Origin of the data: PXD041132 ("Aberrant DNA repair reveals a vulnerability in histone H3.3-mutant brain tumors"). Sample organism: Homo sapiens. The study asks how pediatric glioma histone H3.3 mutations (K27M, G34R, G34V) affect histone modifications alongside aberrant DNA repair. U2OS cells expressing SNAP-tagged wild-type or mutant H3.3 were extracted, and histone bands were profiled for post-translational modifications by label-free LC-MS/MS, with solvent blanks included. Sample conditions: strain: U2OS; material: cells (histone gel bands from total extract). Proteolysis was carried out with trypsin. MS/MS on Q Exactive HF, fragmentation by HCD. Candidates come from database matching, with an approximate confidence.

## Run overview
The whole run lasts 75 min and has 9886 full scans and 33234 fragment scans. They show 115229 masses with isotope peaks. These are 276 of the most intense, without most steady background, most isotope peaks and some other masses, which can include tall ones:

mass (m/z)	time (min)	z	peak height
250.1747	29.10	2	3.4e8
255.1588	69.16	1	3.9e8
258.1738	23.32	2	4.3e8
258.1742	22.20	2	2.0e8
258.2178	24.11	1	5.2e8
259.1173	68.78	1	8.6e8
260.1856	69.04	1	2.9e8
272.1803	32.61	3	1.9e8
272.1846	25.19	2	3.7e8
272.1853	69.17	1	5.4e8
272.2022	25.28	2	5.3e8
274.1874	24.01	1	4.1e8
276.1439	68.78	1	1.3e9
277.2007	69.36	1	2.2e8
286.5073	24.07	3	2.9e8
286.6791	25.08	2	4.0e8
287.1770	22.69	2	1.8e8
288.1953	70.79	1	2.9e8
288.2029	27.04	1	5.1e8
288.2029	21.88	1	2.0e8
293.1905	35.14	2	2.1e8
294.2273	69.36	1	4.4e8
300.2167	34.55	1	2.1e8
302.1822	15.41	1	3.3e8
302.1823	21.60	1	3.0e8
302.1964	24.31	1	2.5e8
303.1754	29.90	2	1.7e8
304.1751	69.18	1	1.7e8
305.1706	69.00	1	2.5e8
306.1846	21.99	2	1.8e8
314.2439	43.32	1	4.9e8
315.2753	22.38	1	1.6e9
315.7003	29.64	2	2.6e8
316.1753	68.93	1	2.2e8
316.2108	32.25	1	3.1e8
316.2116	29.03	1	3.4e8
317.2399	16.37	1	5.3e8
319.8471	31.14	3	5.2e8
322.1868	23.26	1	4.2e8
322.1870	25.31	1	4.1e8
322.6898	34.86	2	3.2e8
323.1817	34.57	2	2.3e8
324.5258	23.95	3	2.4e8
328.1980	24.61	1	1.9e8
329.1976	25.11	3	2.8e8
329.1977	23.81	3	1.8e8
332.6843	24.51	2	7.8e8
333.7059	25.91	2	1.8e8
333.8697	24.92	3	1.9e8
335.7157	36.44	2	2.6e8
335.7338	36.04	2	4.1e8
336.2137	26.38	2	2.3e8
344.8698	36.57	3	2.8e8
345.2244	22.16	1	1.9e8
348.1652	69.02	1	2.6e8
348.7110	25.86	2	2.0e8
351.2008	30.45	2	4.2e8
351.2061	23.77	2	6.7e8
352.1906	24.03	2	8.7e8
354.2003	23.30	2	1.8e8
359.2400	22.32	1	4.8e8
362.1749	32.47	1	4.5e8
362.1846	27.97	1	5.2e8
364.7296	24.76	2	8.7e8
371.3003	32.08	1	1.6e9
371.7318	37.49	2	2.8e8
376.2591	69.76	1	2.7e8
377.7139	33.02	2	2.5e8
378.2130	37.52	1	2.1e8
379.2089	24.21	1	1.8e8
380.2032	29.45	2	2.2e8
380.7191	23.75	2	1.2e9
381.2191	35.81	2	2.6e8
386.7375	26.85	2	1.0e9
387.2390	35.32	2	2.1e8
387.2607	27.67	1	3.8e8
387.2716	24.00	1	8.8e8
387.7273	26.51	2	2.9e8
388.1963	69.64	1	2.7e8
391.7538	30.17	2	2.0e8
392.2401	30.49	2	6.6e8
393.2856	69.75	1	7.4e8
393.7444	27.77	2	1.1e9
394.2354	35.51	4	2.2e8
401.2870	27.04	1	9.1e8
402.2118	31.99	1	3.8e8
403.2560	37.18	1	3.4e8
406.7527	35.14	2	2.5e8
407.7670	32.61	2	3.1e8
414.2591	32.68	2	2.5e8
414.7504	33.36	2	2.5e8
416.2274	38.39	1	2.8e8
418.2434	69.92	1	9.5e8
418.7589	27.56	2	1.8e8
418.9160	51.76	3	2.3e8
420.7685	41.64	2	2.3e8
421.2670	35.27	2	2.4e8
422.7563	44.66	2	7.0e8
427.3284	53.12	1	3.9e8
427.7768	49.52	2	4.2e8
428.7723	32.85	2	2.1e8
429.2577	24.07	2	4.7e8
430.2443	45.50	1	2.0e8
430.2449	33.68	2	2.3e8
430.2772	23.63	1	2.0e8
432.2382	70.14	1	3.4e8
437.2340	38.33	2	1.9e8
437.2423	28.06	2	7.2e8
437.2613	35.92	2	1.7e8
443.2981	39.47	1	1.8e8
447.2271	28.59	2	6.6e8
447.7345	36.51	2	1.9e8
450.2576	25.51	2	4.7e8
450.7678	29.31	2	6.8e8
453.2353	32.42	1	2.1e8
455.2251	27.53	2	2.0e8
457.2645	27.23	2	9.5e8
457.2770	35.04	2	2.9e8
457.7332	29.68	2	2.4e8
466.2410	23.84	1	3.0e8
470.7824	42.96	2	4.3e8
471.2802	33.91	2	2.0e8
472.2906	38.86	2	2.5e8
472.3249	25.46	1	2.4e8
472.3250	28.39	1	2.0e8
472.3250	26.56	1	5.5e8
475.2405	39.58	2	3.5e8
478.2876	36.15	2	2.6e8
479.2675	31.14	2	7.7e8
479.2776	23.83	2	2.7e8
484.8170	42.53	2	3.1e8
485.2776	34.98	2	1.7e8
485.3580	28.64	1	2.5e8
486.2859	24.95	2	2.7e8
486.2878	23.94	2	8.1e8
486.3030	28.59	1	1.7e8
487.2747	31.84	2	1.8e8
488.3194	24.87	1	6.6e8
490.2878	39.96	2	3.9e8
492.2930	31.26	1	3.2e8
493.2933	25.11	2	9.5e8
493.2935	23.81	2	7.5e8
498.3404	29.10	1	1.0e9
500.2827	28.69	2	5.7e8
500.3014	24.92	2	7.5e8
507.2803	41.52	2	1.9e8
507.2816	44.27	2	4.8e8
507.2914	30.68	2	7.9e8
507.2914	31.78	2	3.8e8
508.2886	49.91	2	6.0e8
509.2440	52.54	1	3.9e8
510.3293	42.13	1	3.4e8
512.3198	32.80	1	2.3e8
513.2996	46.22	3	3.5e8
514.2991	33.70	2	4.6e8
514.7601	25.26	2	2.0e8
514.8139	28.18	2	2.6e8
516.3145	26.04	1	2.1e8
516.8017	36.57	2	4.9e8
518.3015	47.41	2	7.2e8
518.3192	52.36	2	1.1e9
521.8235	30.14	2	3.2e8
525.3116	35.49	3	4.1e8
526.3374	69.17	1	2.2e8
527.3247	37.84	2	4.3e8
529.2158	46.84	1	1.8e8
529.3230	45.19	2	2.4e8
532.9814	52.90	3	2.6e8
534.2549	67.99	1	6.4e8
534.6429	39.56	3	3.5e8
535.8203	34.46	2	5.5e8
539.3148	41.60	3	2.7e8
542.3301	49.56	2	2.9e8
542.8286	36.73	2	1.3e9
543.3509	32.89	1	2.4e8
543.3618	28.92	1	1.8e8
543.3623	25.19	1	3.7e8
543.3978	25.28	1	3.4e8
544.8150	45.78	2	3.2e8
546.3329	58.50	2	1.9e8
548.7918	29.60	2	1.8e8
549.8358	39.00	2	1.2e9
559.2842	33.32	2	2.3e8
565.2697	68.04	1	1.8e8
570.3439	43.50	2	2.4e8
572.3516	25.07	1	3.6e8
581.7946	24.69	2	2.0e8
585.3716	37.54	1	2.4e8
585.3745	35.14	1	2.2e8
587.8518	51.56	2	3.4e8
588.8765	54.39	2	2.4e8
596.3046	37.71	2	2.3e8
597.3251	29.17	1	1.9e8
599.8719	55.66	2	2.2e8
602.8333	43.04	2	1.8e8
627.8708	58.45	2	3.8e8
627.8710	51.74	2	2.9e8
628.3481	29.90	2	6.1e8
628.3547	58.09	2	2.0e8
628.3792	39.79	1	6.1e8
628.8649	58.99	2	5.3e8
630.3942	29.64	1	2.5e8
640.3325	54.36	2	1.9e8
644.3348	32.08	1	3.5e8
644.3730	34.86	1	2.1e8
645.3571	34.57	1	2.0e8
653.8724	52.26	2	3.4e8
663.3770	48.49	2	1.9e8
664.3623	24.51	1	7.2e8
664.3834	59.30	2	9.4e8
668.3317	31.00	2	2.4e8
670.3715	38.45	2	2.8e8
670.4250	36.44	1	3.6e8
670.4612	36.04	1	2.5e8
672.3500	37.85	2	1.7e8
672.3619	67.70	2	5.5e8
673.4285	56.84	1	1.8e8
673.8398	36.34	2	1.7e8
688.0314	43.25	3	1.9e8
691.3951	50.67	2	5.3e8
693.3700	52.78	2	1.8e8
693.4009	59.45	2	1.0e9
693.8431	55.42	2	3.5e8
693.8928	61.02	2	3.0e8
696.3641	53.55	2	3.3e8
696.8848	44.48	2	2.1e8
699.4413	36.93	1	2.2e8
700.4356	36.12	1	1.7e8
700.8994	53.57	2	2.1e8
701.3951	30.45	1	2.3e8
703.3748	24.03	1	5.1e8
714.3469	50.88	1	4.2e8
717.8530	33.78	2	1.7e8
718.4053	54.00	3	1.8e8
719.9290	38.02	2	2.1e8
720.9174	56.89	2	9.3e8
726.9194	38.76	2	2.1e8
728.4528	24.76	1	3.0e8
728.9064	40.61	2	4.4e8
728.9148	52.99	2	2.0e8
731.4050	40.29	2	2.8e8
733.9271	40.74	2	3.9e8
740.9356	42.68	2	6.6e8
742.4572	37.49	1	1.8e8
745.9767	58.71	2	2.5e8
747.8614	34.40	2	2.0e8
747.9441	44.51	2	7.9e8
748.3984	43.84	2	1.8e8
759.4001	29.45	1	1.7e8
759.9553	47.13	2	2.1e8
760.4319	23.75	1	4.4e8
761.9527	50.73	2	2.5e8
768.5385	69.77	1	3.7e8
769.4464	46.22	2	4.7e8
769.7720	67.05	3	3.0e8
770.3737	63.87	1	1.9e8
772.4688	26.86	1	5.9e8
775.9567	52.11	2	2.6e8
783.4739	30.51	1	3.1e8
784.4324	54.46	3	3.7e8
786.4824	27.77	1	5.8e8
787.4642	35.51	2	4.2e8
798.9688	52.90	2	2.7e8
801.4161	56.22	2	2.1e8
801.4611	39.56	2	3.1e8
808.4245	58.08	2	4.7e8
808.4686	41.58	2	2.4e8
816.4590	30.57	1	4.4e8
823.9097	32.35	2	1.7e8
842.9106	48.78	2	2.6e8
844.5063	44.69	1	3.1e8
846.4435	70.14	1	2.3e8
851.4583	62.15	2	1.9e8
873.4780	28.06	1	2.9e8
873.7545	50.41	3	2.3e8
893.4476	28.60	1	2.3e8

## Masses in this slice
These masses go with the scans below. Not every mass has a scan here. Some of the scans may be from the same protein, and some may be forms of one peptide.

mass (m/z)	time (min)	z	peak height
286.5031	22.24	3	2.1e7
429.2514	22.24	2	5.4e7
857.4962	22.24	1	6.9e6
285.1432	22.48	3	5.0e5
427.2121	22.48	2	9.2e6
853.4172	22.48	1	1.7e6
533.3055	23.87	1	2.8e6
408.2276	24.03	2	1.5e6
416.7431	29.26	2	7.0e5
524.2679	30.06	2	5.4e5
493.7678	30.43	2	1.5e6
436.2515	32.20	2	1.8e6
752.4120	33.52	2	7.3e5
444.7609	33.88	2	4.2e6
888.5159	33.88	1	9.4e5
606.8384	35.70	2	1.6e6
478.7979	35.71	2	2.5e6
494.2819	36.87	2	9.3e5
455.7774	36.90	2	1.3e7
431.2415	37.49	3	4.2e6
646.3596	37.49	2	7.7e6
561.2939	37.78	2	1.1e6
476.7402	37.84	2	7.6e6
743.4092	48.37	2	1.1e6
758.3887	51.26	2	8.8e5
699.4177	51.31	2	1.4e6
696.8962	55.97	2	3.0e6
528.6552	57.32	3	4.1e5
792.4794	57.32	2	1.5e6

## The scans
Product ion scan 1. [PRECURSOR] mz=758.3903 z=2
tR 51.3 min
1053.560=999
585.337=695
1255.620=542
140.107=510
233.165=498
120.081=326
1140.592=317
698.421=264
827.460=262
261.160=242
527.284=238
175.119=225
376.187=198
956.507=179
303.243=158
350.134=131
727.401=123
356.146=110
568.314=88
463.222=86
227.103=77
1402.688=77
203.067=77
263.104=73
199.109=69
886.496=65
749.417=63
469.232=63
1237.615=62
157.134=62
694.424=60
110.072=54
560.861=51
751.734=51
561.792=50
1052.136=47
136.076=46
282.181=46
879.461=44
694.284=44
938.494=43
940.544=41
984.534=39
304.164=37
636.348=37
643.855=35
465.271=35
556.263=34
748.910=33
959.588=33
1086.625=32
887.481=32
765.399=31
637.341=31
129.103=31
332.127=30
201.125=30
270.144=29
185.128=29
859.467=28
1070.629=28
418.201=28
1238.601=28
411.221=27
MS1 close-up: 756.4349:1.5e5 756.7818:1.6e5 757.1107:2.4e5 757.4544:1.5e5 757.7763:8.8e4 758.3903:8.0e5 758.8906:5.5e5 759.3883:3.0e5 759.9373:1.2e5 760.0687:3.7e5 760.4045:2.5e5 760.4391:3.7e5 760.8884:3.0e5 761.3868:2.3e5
Annotation:
175.119,y1
304.164,y2
585.337,y4
698.421,y5
827.460,y6
956.507,y7
1053.560,y8
527.284,y8++
1140.592,y9
1255.620,y10
1402.688,y11
261.160,b2
376.187,b3
463.222,b4
568.314,y4-NH3
938.494,y7-H2O
561.792,y9-H2O++
1237.615,y10-H2O
1238.601,y10-NH3
233.165,a2
199.109,int. PE-CO
203.067,int. DS
227.103,int. PE
263.104,int. FD
282.181,int. PK(+56.03)
332.127,int. FDS-H2O
350.134,int. FDS
356.146,int. PEE
469.232,int. PEEL
120.081,imm F
ID: IFDSPEELPK(+56.03)ER (0.90)

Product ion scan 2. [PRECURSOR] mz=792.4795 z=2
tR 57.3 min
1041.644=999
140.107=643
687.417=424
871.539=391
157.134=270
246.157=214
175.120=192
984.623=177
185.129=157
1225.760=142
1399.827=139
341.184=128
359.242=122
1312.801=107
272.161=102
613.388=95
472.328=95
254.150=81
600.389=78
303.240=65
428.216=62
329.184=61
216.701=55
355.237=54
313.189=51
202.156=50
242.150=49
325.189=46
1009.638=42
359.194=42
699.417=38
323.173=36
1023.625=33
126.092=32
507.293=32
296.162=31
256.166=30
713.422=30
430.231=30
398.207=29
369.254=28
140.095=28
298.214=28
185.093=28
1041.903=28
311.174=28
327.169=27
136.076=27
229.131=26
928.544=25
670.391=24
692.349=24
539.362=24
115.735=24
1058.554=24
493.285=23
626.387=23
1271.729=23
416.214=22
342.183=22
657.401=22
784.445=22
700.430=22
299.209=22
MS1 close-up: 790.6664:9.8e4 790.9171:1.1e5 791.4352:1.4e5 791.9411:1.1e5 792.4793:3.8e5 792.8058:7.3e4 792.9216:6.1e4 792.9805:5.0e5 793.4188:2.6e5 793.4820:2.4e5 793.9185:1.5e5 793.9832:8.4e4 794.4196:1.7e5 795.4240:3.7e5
Annotation:
175.120,y1
246.157,y2
359.242,y3
472.328,y4
600.389,y5
687.417,y6
871.539,y7
984.623,y8
1041.644,y9
1225.760,y10
613.388,y10++
1312.801,y11
1399.827,y12
185.129,b2
272.161,b3
359.194,b4
713.422,b7
229.131,y2-NH3
670.391,y6-NH3
1023.625,y9-H2O
254.150,b3-H2O
341.184,b4-H2O
157.134,a2
242.150,int. K(+56.03)G
298.214,int. LK(+56.03)
311.174,int. SK(+56.03)G-H2O
329.184,int. SK(+56.03)G
355.237,int. K(+56.03)GL
416.214,int. SSK(+56.03)G
ID: ALSSK(+56.03)GLK(+56.03)SQLIAR (0.90)

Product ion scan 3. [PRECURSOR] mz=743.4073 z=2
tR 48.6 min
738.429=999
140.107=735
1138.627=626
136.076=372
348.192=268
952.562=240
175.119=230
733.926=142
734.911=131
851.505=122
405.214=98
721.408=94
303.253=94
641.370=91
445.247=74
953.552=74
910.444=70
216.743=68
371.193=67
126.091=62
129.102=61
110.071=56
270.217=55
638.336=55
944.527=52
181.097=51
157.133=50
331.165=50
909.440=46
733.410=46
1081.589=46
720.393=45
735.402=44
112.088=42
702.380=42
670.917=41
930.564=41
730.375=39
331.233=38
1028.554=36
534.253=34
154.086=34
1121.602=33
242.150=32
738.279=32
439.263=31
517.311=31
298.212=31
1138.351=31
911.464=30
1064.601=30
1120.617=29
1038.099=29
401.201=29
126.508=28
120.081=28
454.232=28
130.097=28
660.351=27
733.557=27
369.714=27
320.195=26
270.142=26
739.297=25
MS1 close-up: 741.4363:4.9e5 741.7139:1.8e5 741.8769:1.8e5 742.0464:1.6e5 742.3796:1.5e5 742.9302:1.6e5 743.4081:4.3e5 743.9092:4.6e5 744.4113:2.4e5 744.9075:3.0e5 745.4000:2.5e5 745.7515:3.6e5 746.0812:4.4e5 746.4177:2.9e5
Annotation:
175.119,y1
445.247,y4
641.370,y6
738.429,y7
369.714,y7++
851.505,y8
952.562,y9
1081.589,y10
1138.627,y11
348.192,b2
405.214,b3
534.253,b4
721.408,y7-NH3
1120.617,y11-H2O
1121.602,y11-NH3
331.165,b2-NH3
730.375,b6-H2O
320.195,a2
242.150,int. K(+56.03)G
371.193,int. K(+56.03)GE
401.201,int. GETL
112.088,imm R-NH3
136.076,imm Y
ID: YK(+56.03)GETLPPVGVNR (0.90)

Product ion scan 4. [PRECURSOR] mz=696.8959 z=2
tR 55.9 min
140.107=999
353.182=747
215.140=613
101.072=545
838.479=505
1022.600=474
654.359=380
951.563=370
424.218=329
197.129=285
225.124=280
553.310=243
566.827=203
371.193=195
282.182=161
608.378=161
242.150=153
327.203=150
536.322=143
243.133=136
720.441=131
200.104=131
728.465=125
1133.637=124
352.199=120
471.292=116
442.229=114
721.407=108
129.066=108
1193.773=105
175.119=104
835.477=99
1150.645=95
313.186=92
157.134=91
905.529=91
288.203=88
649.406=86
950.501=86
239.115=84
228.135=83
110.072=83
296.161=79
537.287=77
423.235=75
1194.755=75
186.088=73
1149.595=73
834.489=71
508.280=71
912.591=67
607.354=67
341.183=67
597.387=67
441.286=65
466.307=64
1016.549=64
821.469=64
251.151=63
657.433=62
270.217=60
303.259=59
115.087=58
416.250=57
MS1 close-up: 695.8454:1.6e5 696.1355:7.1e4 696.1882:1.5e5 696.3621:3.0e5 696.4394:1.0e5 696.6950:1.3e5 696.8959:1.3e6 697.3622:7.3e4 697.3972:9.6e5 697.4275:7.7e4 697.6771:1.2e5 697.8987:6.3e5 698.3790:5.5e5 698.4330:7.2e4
Annotation:
416.250,y4
553.310,y5
654.359,y6
838.479,y7
951.563,y8
1022.600,y9
243.133,b2
371.193,b3
442.229,b4
228.135,y2-H2O
1133.637,y10-NH3
566.827,y10-H2O++
225.124,b2-H2O
353.182,b3-H2O
424.218,b4-H2O
215.140,a2
186.088,int. GQ
200.104,int. QA
239.115,int. TH
242.150,int. LQ
251.151,int. HL
313.186,int. LQA
352.199,int. THL
423.235,int. K(+56.03)TH
536.322,int. LK(+56.03)TH
101.072,imm Q
110.072,imm H
ID: ELQALK(+56.03)THLGQV (0.90)

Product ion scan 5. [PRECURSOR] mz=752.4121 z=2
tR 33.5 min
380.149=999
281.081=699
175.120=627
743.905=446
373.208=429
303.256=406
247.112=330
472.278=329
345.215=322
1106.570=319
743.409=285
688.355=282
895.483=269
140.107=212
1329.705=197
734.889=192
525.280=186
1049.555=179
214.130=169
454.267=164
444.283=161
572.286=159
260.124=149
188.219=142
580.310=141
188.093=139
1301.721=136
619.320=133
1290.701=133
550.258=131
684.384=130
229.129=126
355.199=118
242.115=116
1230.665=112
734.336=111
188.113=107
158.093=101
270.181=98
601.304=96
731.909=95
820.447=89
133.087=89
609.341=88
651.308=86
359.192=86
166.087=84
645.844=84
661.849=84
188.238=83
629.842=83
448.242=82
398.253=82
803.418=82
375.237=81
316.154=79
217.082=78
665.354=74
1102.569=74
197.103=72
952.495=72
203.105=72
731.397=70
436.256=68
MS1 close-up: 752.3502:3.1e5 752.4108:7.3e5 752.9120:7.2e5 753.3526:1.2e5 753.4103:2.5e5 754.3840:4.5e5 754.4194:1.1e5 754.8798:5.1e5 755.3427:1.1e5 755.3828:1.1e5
Annotation:
175.120,y1
684.384,y8
895.483,y11
448.242,y11++
952.495,y12
1049.555,y13
525.280,y13++
1106.570,y14
1290.701,y15
645.844,y15++
214.130,b2
398.253,b3
609.341,b6
820.447,b9
1102.569,b13
580.310,b14++
629.842,b15++
1329.705,b16
665.354,b16++
158.093,y1-NH3
229.129,y2-NH3
197.103,b2-NH3
373.208,b8-H2O++
803.418,b9-NH3
743.409,parent-H2O++
743.905,parent-NH3++
ID: GRK(+56.03)GPGPGGPGGAGVAR (0.90)

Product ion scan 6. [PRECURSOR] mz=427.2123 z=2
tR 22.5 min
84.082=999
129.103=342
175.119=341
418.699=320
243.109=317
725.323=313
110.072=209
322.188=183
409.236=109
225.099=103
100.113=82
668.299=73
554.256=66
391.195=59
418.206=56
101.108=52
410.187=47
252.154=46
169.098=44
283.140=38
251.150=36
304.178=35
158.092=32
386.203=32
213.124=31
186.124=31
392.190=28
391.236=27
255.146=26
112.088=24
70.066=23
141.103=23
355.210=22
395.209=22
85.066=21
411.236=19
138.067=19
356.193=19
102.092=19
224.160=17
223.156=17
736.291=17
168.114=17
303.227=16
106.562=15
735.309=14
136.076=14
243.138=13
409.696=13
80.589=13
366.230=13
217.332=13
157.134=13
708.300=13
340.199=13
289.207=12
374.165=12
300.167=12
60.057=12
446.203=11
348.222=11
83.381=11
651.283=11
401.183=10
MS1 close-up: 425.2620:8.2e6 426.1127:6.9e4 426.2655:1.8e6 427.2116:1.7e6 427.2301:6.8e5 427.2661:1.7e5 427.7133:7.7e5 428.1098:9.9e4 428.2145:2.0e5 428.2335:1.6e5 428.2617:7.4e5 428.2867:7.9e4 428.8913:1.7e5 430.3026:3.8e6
Annotation:
175.119,y1
391.195,y3
554.256,y4
668.299,y5
725.323,y6
186.124,b2
300.167,b3
158.092,y1-NH3
374.165,y3-NH3
708.300,y6-NH3
168.114,b2-H2O
169.098,b2-NH3
283.140,b3-NH3
446.203,b4-NH3
101.108,a1
418.206,parent-H2O++
418.699,parent-NH3++
84.082,imm K-NH3
112.088,imm R-NH3
136.076,imm Y
ID: KGNYSER (0.99)

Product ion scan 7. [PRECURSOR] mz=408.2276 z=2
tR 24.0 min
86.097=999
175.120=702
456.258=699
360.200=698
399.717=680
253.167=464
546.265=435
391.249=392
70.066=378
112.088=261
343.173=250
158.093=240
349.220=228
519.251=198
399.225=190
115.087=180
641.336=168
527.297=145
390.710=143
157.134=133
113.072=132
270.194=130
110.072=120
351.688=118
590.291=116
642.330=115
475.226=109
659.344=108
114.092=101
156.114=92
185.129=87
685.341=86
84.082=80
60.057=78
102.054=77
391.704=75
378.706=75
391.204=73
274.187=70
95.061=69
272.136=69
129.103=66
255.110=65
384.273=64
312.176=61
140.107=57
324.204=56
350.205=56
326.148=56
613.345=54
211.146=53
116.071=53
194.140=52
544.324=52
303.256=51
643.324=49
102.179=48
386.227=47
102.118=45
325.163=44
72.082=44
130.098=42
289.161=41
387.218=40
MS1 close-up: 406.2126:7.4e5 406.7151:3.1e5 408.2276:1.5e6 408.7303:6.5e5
Annotation:
175.120,y1
289.161,y2
360.200,y3
475.226,y4
546.265,y5
351.688,y6++
270.194,b2
456.258,b4
527.297,b5
641.336,b6
158.093,y1-NH3
272.136,y2-NH3
343.173,y3-NH3
685.341,y6-NH3
253.167,b2-NH3
324.204,b3-NH3
613.345,a6
399.225,parent-H2O++
399.717,parent-NH3++
86.097,imm L/I
112.088,imm R-NH3
ID: LRADANR (0.99)

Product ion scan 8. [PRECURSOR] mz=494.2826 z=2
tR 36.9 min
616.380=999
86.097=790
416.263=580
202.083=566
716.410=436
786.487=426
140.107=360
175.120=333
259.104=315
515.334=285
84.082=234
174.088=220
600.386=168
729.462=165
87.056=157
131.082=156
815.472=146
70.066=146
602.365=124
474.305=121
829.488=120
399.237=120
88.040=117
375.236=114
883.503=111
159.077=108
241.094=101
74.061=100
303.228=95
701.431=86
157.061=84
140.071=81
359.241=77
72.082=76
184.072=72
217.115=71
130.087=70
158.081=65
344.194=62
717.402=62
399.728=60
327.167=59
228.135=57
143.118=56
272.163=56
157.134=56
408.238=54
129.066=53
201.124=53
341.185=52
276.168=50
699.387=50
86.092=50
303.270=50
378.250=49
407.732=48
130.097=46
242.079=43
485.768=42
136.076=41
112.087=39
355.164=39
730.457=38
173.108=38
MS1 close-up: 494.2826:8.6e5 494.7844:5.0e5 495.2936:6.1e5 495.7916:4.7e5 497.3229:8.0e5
Annotation:
175.120,y1
359.241,y2
416.263,y3
515.334,y4
616.380,y5
729.462,y6
786.487,y7
202.083,b2
259.104,b3
399.237,y3-NH3
184.072,b2-H2O
241.094,b3-H2O
242.079,b3-NH3
355.164,b4-NH3
87.056,a1
174.088,a2
485.768,parent-NH3++
201.124,int. TV
272.163,int. GIT
72.082,imm V
74.061,imm T
86.097,imm L/I
112.087,imm R-NH3
ID: NSGITVGK(+56.03)R (0.90)

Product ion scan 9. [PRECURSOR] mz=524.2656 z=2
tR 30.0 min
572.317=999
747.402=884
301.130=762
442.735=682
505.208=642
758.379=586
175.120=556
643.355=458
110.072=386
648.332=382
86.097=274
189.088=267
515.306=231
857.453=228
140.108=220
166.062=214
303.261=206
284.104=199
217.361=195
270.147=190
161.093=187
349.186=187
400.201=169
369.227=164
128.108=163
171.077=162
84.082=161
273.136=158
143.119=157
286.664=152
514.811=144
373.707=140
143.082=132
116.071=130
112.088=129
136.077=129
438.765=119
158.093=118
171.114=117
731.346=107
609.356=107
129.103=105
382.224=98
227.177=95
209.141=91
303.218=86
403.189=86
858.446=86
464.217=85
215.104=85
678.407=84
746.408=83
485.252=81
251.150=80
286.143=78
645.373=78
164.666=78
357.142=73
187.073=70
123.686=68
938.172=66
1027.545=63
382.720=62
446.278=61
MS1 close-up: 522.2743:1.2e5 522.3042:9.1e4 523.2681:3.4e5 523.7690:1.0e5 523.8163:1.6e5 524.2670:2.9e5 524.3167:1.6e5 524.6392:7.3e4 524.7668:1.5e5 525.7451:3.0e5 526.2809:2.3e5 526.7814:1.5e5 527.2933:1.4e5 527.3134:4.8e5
Annotation:
175.120,y1
349.186,y3
464.217,y4
648.332,y5
747.402,y6
442.735,y7++
301.130,b2
400.201,b3
158.093,y1-NH3
273.136,a2
110.072,imm H
112.088,imm R-NH3
136.077,imm Y
ID: YHVK(+56.03)DSSR (0.90)

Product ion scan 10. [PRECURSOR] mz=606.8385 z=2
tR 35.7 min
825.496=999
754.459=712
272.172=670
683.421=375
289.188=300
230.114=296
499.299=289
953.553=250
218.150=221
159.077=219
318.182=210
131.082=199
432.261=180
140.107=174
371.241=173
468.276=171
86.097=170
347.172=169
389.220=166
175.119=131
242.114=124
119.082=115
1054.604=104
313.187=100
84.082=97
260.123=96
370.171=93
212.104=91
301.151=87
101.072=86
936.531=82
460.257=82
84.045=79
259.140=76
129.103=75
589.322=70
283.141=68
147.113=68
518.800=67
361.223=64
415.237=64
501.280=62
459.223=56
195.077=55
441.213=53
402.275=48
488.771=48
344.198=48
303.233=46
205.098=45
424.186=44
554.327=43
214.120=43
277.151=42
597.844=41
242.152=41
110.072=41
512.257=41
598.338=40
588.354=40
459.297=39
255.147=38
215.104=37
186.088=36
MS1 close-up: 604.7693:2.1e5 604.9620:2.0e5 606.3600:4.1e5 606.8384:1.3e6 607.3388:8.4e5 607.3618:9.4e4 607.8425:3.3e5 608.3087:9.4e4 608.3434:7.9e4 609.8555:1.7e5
Annotation:
175.119,y1
272.172,y2
371.241,y3
499.299,y4
683.421,y5
754.459,y6
825.496,y7
953.553,y8
1054.604,y9
159.077,b2
260.123,b3
459.223,b5
255.147,y2-NH3
936.531,y8-NH3
518.800,y9-H2O++
242.114,b3-H2O
370.171,b4-H2O
441.213,b5-H2O
131.082,a2
212.104,int. TQ-H2O
230.114,int. TQ
283.141,int. ATQ-H2O
301.151,int. ATQ
313.187,int. K(+56.03)Q
84.045,imm Q-NH3
101.072,imm Q
ID: SATQAAK(+56.03)QVPR (0.90)

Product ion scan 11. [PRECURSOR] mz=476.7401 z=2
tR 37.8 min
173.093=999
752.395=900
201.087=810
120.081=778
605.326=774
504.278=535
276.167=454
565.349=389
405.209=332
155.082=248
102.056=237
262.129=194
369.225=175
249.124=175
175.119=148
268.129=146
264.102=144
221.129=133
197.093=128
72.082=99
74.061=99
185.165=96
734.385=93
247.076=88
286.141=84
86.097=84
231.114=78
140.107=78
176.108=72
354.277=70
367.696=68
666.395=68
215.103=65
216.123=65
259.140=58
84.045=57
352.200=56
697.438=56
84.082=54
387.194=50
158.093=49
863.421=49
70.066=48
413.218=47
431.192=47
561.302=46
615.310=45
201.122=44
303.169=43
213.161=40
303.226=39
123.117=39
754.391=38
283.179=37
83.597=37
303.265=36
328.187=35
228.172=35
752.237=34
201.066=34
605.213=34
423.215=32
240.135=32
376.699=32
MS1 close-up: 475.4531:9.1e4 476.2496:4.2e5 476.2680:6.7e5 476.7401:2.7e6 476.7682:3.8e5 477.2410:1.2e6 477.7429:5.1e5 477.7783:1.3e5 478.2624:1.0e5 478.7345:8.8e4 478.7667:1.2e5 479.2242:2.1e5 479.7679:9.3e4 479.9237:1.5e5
Annotation:
175.119,y1
276.167,y2
405.209,y3
504.278,y4
605.326,y5
303.169,y5++
752.395,y6
376.699,y6++
201.087,b2
158.093,y1-NH3
259.140,y2-NH3
734.385,y6-H2O
367.696,y6-H2O++
863.421,y7-H2O
431.192,b4-H2O
173.093,a2
201.122,int. TV
221.129,int. FT-CO
231.114,int. FT-H2O
249.124,int. FT
72.082,imm V
74.061,imm T
84.045,imm E-H2O
102.056,imm E
120.081,imm F
ID: AEFTVETR (0.99)

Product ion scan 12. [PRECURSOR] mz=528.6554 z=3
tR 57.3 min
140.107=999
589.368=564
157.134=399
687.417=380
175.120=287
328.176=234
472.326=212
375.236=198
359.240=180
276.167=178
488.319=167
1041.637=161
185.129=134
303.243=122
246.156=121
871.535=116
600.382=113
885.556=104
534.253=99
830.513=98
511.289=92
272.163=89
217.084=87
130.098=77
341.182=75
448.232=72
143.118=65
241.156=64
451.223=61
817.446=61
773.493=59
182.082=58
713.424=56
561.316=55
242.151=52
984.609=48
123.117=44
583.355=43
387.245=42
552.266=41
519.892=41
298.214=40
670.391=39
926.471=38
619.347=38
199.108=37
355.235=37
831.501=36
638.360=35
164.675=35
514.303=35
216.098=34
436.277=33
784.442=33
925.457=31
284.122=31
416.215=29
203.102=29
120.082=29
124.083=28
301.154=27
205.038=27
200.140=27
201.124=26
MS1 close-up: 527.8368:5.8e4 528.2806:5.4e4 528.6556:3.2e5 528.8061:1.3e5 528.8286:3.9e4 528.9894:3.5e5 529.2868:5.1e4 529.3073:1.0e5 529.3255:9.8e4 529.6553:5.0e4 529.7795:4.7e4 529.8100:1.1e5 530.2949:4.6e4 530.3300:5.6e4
The same neutral mass as scan 2, in a different charge state and at about the same time. Shared peaks include scan 2's y2, y3, y4, y5, y6, y7, y8 and y9.
Annotation:
175.120,y1
246.156,y2
359.240,y3
472.326,y4
600.382,y5
687.417,y6
871.535,y7
436.277,y7++
984.609,y8
1041.637,y9
185.129,b2
272.163,b3
713.424,b7
583.355,y5-NH3
670.391,y6-NH3
341.182,b4-H2O
157.134,a2
298.214,int. LIA
355.235,int. K(+56.03)GL
416.215,int. SSK(+56.03)G
ID: ALSSK(+56.03)GLK(+56.03)SQLIAR (0.90)

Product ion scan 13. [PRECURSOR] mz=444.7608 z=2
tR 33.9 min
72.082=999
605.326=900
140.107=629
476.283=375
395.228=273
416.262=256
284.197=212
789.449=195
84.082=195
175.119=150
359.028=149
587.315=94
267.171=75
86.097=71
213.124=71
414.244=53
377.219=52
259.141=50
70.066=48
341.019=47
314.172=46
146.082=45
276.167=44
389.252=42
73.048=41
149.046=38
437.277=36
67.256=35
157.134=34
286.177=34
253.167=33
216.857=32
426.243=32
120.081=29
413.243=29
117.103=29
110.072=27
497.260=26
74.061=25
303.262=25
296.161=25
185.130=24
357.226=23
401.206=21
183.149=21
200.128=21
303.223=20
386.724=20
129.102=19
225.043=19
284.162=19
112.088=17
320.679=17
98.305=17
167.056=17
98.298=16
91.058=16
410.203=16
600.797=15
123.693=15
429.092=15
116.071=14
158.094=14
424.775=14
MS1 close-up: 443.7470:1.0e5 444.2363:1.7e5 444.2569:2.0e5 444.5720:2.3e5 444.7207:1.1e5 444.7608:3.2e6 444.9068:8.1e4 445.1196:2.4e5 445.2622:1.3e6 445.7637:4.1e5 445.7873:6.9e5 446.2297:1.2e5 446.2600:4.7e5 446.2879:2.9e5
Annotation:
175.119,y1
276.167,y2
389.252,y3
476.283,y4
605.326,y5
789.449,y6
395.228,y6++
284.197,b2
413.243,b3
158.094,y1-NH3
259.141,y2-NH3
587.315,y5-H2O
267.171,b2-NH3
286.177,int. K(+56.03)E-CO
296.161,int. K(+56.03)E-H2O
314.172,int. K(+56.03)E
401.206,int. K(+56.03)ES
72.082,imm V
74.061,imm T
86.097,imm L/I
112.088,imm R-NH3
ID: VK(+56.03)ESITR (0.90)

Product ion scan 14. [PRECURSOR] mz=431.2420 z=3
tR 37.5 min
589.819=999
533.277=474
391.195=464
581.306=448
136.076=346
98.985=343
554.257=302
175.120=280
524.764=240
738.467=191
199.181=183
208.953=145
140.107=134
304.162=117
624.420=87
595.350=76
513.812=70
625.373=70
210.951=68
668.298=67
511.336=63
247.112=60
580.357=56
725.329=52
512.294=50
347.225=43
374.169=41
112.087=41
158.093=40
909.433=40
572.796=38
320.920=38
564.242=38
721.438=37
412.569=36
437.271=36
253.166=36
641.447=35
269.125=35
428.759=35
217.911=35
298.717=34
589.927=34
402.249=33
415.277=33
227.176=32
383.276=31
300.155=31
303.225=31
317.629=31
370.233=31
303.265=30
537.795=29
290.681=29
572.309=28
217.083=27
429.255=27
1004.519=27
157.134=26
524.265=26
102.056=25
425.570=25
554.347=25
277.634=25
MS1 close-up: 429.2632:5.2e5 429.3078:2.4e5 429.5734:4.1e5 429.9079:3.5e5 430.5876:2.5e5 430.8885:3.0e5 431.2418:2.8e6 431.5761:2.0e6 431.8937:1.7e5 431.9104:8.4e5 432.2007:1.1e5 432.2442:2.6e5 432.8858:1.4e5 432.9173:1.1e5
Against scan 6, the neutral mass is about 438.29 Da heavier. The peaks in common include that scan's y1, y3, y4, y5 and y6. Moved by the same mass: that scan's b2 to 624.420 (b5 here), b3 to 738.467 (b6 here).
Annotation:
175.120,y1
304.162,y2
391.195,y3
554.257,y4
277.634,y4++
668.298,y5
725.329,y6
533.277,y8++
589.819,y9++
227.176,b2
383.276,b3
624.420,b5
738.467,b6
158.093,y1-NH3
374.169,y3-NH3
524.265,y8-H2O++
524.764,y8-NH3++
581.306,y9-NH3++
721.438,b6-NH3
199.181,a2
425.570,parent-NH3+++
217.083,int. SE
511.336,int. LRK(+56.03)G
512.294,int. RK(+56.03)GN
102.056,imm E
112.087,imm R-NH3
136.076,imm Y
ID: LLRK(+56.03)GNYSER (0.90)

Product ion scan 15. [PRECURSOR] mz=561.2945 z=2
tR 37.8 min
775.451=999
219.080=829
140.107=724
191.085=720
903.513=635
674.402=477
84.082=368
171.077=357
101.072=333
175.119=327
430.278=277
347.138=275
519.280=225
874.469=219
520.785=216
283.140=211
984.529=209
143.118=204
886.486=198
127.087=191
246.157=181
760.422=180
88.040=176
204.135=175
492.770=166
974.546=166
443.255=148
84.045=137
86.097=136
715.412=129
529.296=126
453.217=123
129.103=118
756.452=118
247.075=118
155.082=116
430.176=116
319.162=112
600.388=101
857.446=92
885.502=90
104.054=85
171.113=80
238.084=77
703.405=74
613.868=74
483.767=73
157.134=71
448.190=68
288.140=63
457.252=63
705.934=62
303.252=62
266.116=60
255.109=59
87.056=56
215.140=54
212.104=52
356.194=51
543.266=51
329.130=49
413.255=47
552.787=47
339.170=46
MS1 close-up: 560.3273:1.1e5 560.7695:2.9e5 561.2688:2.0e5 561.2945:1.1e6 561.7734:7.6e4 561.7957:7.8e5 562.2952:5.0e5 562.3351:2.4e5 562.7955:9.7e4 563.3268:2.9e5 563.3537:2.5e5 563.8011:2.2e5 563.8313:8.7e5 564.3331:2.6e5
Annotation:
175.119,y1
246.157,y2
430.278,y3
674.402,y5
775.451,y6
903.513,y7
974.546,y8
219.080,b2
347.138,b3
448.190,b4
413.255,y3-NH3
885.502,y7-H2O
886.486,y7-NH3
443.255,y7-H2O++
155.082,b2-CH4SO
283.140,b3-CH4SO
329.130,b3-H2O
430.176,b4-H2O
543.266,b5-H2O
191.085,a2
529.296,parent-CH4SO++
552.787,parent-NH3++
215.140,int. TI
84.045,imm Q-NH3
86.097,imm L/I
101.072,imm Q
104.054,imm M
ID: M(+15.99)AQTIMK(+56.03)AR (0.90)

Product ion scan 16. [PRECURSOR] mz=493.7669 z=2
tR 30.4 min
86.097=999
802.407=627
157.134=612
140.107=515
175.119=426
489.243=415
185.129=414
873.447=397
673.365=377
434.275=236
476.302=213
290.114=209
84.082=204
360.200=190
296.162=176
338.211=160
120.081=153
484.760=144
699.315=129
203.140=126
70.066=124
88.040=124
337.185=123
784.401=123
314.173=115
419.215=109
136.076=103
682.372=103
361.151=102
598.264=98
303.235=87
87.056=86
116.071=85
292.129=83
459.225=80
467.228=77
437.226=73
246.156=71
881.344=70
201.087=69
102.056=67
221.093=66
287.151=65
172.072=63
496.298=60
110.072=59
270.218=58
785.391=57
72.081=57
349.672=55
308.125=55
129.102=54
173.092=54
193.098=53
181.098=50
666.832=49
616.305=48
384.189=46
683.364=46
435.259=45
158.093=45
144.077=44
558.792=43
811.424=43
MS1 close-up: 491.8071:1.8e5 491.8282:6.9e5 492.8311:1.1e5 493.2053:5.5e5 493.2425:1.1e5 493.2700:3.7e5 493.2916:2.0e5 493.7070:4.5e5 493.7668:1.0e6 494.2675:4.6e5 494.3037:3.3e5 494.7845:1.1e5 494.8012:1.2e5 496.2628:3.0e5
Annotation:
175.119,y1
246.156,y2
360.200,y3
489.243,y4
673.365,y5
337.185,y5++
802.407,y6
873.447,y7
437.226,y7++
185.129,b2
314.173,b3
158.093,y1-NH3
784.401,y6-H2O
296.162,b3-H2O
157.134,a2
484.760,parent-H2O++
173.092,int. AE-CO
201.087,int. AE
86.097,imm L/I
87.056,imm N
102.056,imm E
ID: LAEK(+56.03)ENAR (0.90)

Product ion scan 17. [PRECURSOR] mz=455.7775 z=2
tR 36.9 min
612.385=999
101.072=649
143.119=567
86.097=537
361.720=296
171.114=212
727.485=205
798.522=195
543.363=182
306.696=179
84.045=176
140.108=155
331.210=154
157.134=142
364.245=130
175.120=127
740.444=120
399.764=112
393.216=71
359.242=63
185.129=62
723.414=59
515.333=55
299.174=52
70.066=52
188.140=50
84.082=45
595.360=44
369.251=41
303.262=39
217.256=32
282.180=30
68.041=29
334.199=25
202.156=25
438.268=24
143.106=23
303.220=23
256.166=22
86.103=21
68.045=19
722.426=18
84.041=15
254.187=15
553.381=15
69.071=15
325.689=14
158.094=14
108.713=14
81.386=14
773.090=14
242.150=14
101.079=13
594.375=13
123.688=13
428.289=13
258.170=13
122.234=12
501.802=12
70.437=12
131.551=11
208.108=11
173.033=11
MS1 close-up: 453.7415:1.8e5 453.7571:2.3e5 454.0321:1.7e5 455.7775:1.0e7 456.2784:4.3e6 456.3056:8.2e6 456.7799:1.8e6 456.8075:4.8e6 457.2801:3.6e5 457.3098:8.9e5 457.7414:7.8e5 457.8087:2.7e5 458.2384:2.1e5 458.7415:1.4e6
Annotation:
175.120,y1
331.210,y3
515.333,y4
258.170,y4++
612.385,y5
306.696,y5++
740.444,y6
171.114,b2
299.174,b3
158.094,y1-NH3
595.360,y5-NH3
723.414,y6-NH3
143.119,a2
242.150,int. LQ
254.187,int. PK(+56.03)-CO
282.180,int. PK(+56.03)
70.066,imm P
84.045,imm Q-NH3
86.097,imm L/I
101.072,imm Q
ID: GLQPK(+56.03)GVR (0.90)

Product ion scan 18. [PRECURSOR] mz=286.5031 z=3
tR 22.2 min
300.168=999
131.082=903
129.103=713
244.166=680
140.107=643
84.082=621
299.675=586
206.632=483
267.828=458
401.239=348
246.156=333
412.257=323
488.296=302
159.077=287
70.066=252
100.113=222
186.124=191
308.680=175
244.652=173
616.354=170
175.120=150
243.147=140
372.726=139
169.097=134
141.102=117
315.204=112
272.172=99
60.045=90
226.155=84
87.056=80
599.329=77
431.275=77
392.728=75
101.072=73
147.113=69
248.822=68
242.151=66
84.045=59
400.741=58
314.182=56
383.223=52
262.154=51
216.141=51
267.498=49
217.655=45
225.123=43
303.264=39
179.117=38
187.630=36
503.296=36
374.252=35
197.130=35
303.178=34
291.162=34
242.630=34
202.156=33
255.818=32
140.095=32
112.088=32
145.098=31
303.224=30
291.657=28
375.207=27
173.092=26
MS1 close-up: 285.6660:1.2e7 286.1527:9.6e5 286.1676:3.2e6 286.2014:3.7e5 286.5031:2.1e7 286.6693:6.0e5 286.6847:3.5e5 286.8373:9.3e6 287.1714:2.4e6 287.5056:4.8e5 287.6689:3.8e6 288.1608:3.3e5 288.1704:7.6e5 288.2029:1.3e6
Annotation:
175.120,y1
246.156,y2
374.252,y3
187.630,y3++
431.275,y4
216.141,y4++
488.296,y5
244.652,y5++
616.354,y6
308.680,y6++
400.741,y7++
267.498,y7+++
242.151,b2
242.630,b5++
179.117,y3-NH3++
599.329,y6-NH3
300.168,y6-NH3++
225.123,b2-NH3
243.147,int. GGK
314.182,int. GGKA
84.045,imm Q-NH3
84.082,imm K-NH3
101.072,imm Q
112.088,imm R-NH3
ID: GK(+56.03)QGGKAR (0.90)

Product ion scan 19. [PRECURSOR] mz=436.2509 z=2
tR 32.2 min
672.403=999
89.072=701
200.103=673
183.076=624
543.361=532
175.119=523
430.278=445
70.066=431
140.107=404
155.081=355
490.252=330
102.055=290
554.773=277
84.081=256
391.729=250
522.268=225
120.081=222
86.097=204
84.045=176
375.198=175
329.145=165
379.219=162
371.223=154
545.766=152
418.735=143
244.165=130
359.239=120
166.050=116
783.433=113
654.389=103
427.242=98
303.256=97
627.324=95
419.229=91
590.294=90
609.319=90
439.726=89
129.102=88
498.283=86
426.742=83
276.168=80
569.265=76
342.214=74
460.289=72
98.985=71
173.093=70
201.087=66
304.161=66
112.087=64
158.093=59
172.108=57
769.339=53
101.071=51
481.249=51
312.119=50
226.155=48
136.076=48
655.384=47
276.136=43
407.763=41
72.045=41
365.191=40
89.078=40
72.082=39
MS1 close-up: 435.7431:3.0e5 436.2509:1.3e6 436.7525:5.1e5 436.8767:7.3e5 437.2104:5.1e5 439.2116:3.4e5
Annotation:
175.119,y1
359.239,y2
430.278,y3
543.361,y4
672.403,y5
200.103,b2
329.145,b3
158.093,y1-NH3
342.214,y2-NH3
654.389,y5-H2O
783.433,y6-NH3
391.729,y6-H2O++
183.076,b2-NH3
312.119,b3-NH3
172.108,a2
84.045,imm E-H2O
86.097,imm L/I
101.071,imm Q
102.055,imm E
112.087,imm R-NH3
ID: AQELAK(+56.03)R (0.90)

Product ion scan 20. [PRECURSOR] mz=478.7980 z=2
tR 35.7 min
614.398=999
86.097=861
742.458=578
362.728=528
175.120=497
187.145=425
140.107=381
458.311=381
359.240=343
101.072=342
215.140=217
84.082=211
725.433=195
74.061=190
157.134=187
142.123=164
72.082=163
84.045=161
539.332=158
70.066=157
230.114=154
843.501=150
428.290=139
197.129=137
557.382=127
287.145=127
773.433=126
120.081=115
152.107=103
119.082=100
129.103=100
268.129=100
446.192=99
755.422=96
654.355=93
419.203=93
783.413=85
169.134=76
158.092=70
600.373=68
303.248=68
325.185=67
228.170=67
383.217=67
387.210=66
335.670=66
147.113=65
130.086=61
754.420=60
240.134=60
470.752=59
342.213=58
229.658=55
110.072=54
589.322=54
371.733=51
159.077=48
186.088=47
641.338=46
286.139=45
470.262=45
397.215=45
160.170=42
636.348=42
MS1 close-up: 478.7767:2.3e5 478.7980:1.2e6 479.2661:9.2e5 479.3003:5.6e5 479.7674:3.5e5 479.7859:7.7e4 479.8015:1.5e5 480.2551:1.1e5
Annotation:
175.120,y1
359.240,y2
458.311,y3
557.382,y4
614.398,y5
742.458,y6
371.733,y6++
843.501,y7
215.140,b2
158.092,y1-NH3
342.213,y2-NH3
725.433,y6-NH3
197.129,b2-H2O
325.185,b3-H2O
187.145,a2
186.088,int. QG
230.114,int. TQ
72.082,imm V
74.061,imm T
84.045,imm Q-NH3
86.097,imm L/I
101.072,imm Q
ID: LTQGVVK(+56.03)R (0.90)

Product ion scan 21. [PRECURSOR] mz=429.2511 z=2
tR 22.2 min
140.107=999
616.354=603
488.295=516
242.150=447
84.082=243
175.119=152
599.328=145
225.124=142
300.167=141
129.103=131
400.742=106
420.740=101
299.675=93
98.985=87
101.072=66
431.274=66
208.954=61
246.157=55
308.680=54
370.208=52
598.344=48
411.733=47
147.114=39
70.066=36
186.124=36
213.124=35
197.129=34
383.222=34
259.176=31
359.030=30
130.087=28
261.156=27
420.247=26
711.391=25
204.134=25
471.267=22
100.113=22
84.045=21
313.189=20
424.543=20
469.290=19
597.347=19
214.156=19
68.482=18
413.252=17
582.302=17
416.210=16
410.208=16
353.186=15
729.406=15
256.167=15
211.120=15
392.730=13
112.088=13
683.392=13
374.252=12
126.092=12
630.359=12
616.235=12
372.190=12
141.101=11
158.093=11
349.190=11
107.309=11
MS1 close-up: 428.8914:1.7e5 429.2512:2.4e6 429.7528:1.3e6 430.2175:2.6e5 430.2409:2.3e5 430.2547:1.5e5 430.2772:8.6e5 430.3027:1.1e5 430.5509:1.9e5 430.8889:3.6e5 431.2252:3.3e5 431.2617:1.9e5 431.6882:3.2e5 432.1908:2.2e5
Same neutral mass as scan 18, at another charge and at about the same time. The peaks in common include that scan's y1, y2, y3, y4, y5, y6, y6++ and y7++.
Annotation:
175.119,y1
246.157,y2
374.252,y3
431.274,y4
488.295,y5
616.354,y6
308.680,y6++
400.742,y7++
242.150,b2
370.208,b3
158.093,y1-NH3
471.267,y5-NH3
599.328,y6-NH3
300.167,y6-NH3++
225.124,b2-NH3
353.186,b3-NH3
410.208,b4-NH3
214.156,a2
420.247,parent-H2O++
420.740,parent-NH3++
186.124,int. GK
313.189,int. K(+56.03)Q
84.045,imm Q-NH3
84.082,imm K-NH3
101.072,imm Q
112.088,imm R-NH3
ID: GK(+56.03)QGGKAR (0.90)

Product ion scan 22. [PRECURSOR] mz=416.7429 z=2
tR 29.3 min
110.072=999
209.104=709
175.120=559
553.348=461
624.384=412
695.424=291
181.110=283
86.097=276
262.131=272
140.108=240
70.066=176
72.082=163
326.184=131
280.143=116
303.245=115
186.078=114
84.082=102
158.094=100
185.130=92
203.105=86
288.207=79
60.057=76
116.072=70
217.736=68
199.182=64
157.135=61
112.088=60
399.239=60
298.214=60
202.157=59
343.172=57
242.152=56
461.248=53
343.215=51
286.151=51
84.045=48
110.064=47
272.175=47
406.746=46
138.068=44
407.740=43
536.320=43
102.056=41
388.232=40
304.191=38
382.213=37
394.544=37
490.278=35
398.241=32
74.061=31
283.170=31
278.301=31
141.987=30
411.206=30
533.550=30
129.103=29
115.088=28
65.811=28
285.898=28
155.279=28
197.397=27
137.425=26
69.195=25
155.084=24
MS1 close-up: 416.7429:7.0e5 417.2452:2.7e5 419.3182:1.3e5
Annotation:
175.120,y1
343.215,y3
553.348,y5
624.384,y6
695.424,y7
209.104,b2
280.143,b3
490.278,b5
158.094,y1-NH3
326.184,y3-NH3
536.320,y5-NH3
262.131,b3-H2O
181.110,a2
407.740,parent-H2O++
70.066,imm P
86.097,imm L/I
110.072,imm H
112.088,imm R-NH3
ID: HAAPLPAR (0.98)

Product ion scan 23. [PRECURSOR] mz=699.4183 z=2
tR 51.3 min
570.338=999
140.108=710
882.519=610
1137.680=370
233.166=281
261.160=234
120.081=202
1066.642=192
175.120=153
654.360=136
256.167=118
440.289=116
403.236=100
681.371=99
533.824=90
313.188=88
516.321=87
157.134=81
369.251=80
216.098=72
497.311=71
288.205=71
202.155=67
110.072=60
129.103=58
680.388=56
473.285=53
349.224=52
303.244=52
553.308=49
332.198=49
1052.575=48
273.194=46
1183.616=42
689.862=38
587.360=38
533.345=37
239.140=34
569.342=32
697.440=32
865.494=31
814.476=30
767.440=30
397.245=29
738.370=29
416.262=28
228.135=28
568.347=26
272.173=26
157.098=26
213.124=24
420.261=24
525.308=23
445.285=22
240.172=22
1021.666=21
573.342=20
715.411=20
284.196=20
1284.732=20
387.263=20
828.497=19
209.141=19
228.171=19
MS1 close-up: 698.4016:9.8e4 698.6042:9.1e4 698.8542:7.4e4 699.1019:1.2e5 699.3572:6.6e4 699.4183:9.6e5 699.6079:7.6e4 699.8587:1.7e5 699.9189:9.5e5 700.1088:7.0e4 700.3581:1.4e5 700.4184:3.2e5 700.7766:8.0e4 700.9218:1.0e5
Annotation:
175.120,y1
288.205,y2
416.262,y3
473.285,y4
570.338,y5
882.519,y7
1066.642,y8
533.824,y8++
1137.680,y9
569.342,y9++
261.160,b2
332.198,b3
516.321,b4
828.497,b6
553.308,y5-NH3
681.371,y6-NH3
865.494,y7-NH3
525.308,y8-NH3++
233.166,a2
228.171,int. AK(+56.03)-CO
256.167,int. AK(+56.03)
313.188,int. K(+56.03)Q
369.251,int. K(+56.03)K(+56.03)
403.236,int. FAK(+56.03)
440.289,int. AK(+56.03)K(+56.03)
497.311,int. K(+56.03)K(+56.03)Q
568.347,int. AK(+56.03)K(+56.03)Q
587.360,int. FAK(+56.03)K(+56.03)
120.081,imm F
ID: LFAK(+56.03)K(+56.03)QPGQLR (0.90)

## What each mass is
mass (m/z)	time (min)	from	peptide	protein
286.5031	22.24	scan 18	GK(+56.03)QGGKAR	H2AC7 (or a close relative)
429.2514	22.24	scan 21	GK(+56.03)QGGKAR	H2AC7 (or a close relative)
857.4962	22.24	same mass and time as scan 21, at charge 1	GK(+56.03)QGGKAR	H2AC7 (or a close relative)
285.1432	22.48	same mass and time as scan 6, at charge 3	KGNYSER	H2AC7 (or a close relative)
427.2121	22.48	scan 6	KGNYSER	H2AC7 (or a close relative)
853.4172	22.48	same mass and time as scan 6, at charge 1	KGNYSER	H2AC7 (or a close relative)
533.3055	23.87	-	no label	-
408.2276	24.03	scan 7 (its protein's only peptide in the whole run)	LRADANR	CCNH (rests on one peptide)
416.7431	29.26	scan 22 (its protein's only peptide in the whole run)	HAAPLPAR	TP53INP2 (rests on one peptide)
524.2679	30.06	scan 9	YHVK(+56.03)DSSR	EIF3D
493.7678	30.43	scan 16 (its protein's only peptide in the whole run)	LAEK(+56.03)ENAR	PGM2L1 (rests on one peptide)
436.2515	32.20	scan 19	AQELAK(+56.03)R	SDSL (or a close relative)
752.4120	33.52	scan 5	GRK(+56.03)GPGPGGPGGAGVAR	NRGN
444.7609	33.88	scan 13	VK(+56.03)ESITR	FLNA (or a close relative)
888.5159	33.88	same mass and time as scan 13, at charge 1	VK(+56.03)ESITR	FLNA (or a close relative)
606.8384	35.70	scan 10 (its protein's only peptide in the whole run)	SATQAAK(+56.03)QVPR	DLGAP5 (rests on one peptide)
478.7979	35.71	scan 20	LTQGVVK(+56.03)R	UBA3
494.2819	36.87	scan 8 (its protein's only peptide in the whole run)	NSGITVGK(+56.03)R	TYW3 (rests on one peptide)
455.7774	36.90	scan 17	GLQPK(+56.03)GVR	FLNA (or a close relative)
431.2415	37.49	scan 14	LLRK(+56.03)GNYSER	H2AC7 (or a close relative)
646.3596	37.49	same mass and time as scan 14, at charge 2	LLRK(+56.03)GNYSER	H2AC7 (or a close relative)
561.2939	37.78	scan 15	M(+15.99)AQTIMK(+56.03)AR	ATP6V1D
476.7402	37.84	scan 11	AEFTVETR	FLNA
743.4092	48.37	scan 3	YK(+56.03)GETLPPVGVNR	ACOT2 (or a close relative)
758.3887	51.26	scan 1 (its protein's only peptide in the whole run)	IFDSPEELPK(+56.03)ER	NUP214 (rests on one peptide)
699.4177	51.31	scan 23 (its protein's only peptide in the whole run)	LFAK(+56.03)K(+56.03)QPGQLR	LZIC (rests on one peptide)
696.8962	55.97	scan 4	ELQALK(+56.03)THLGQV	SDSL
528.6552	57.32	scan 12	ALSSK(+56.03)GLK(+56.03)SQLIAR	CCAR1
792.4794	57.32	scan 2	ALSSK(+56.03)GLK(+56.03)SQLIAR	CCAR1

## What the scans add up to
- Scans 4 and 19: 2 peptides of Serine dehydratase-like (SDSL, Q96GA7). These scans cover residues 127-133 and 318-329 of its 329 residues. 1 of the peptides could also come from a close relative.
- Scans 6, 14, 18 and 21: 3 peptides of Histone H2A type 1-D (H2AC7, P20671). These scans cover residues 5-12 and 34-43 of its 130 residues. Each could also come from a close relative.
- Scans 11, 13 and 17: 3 peptides of Filamin-A (FLNA, P21333). These scans cover residues 302-309, 489-496 and 2140-2146 of its 2647 residues. 2 of the peptides could also come from a close relative.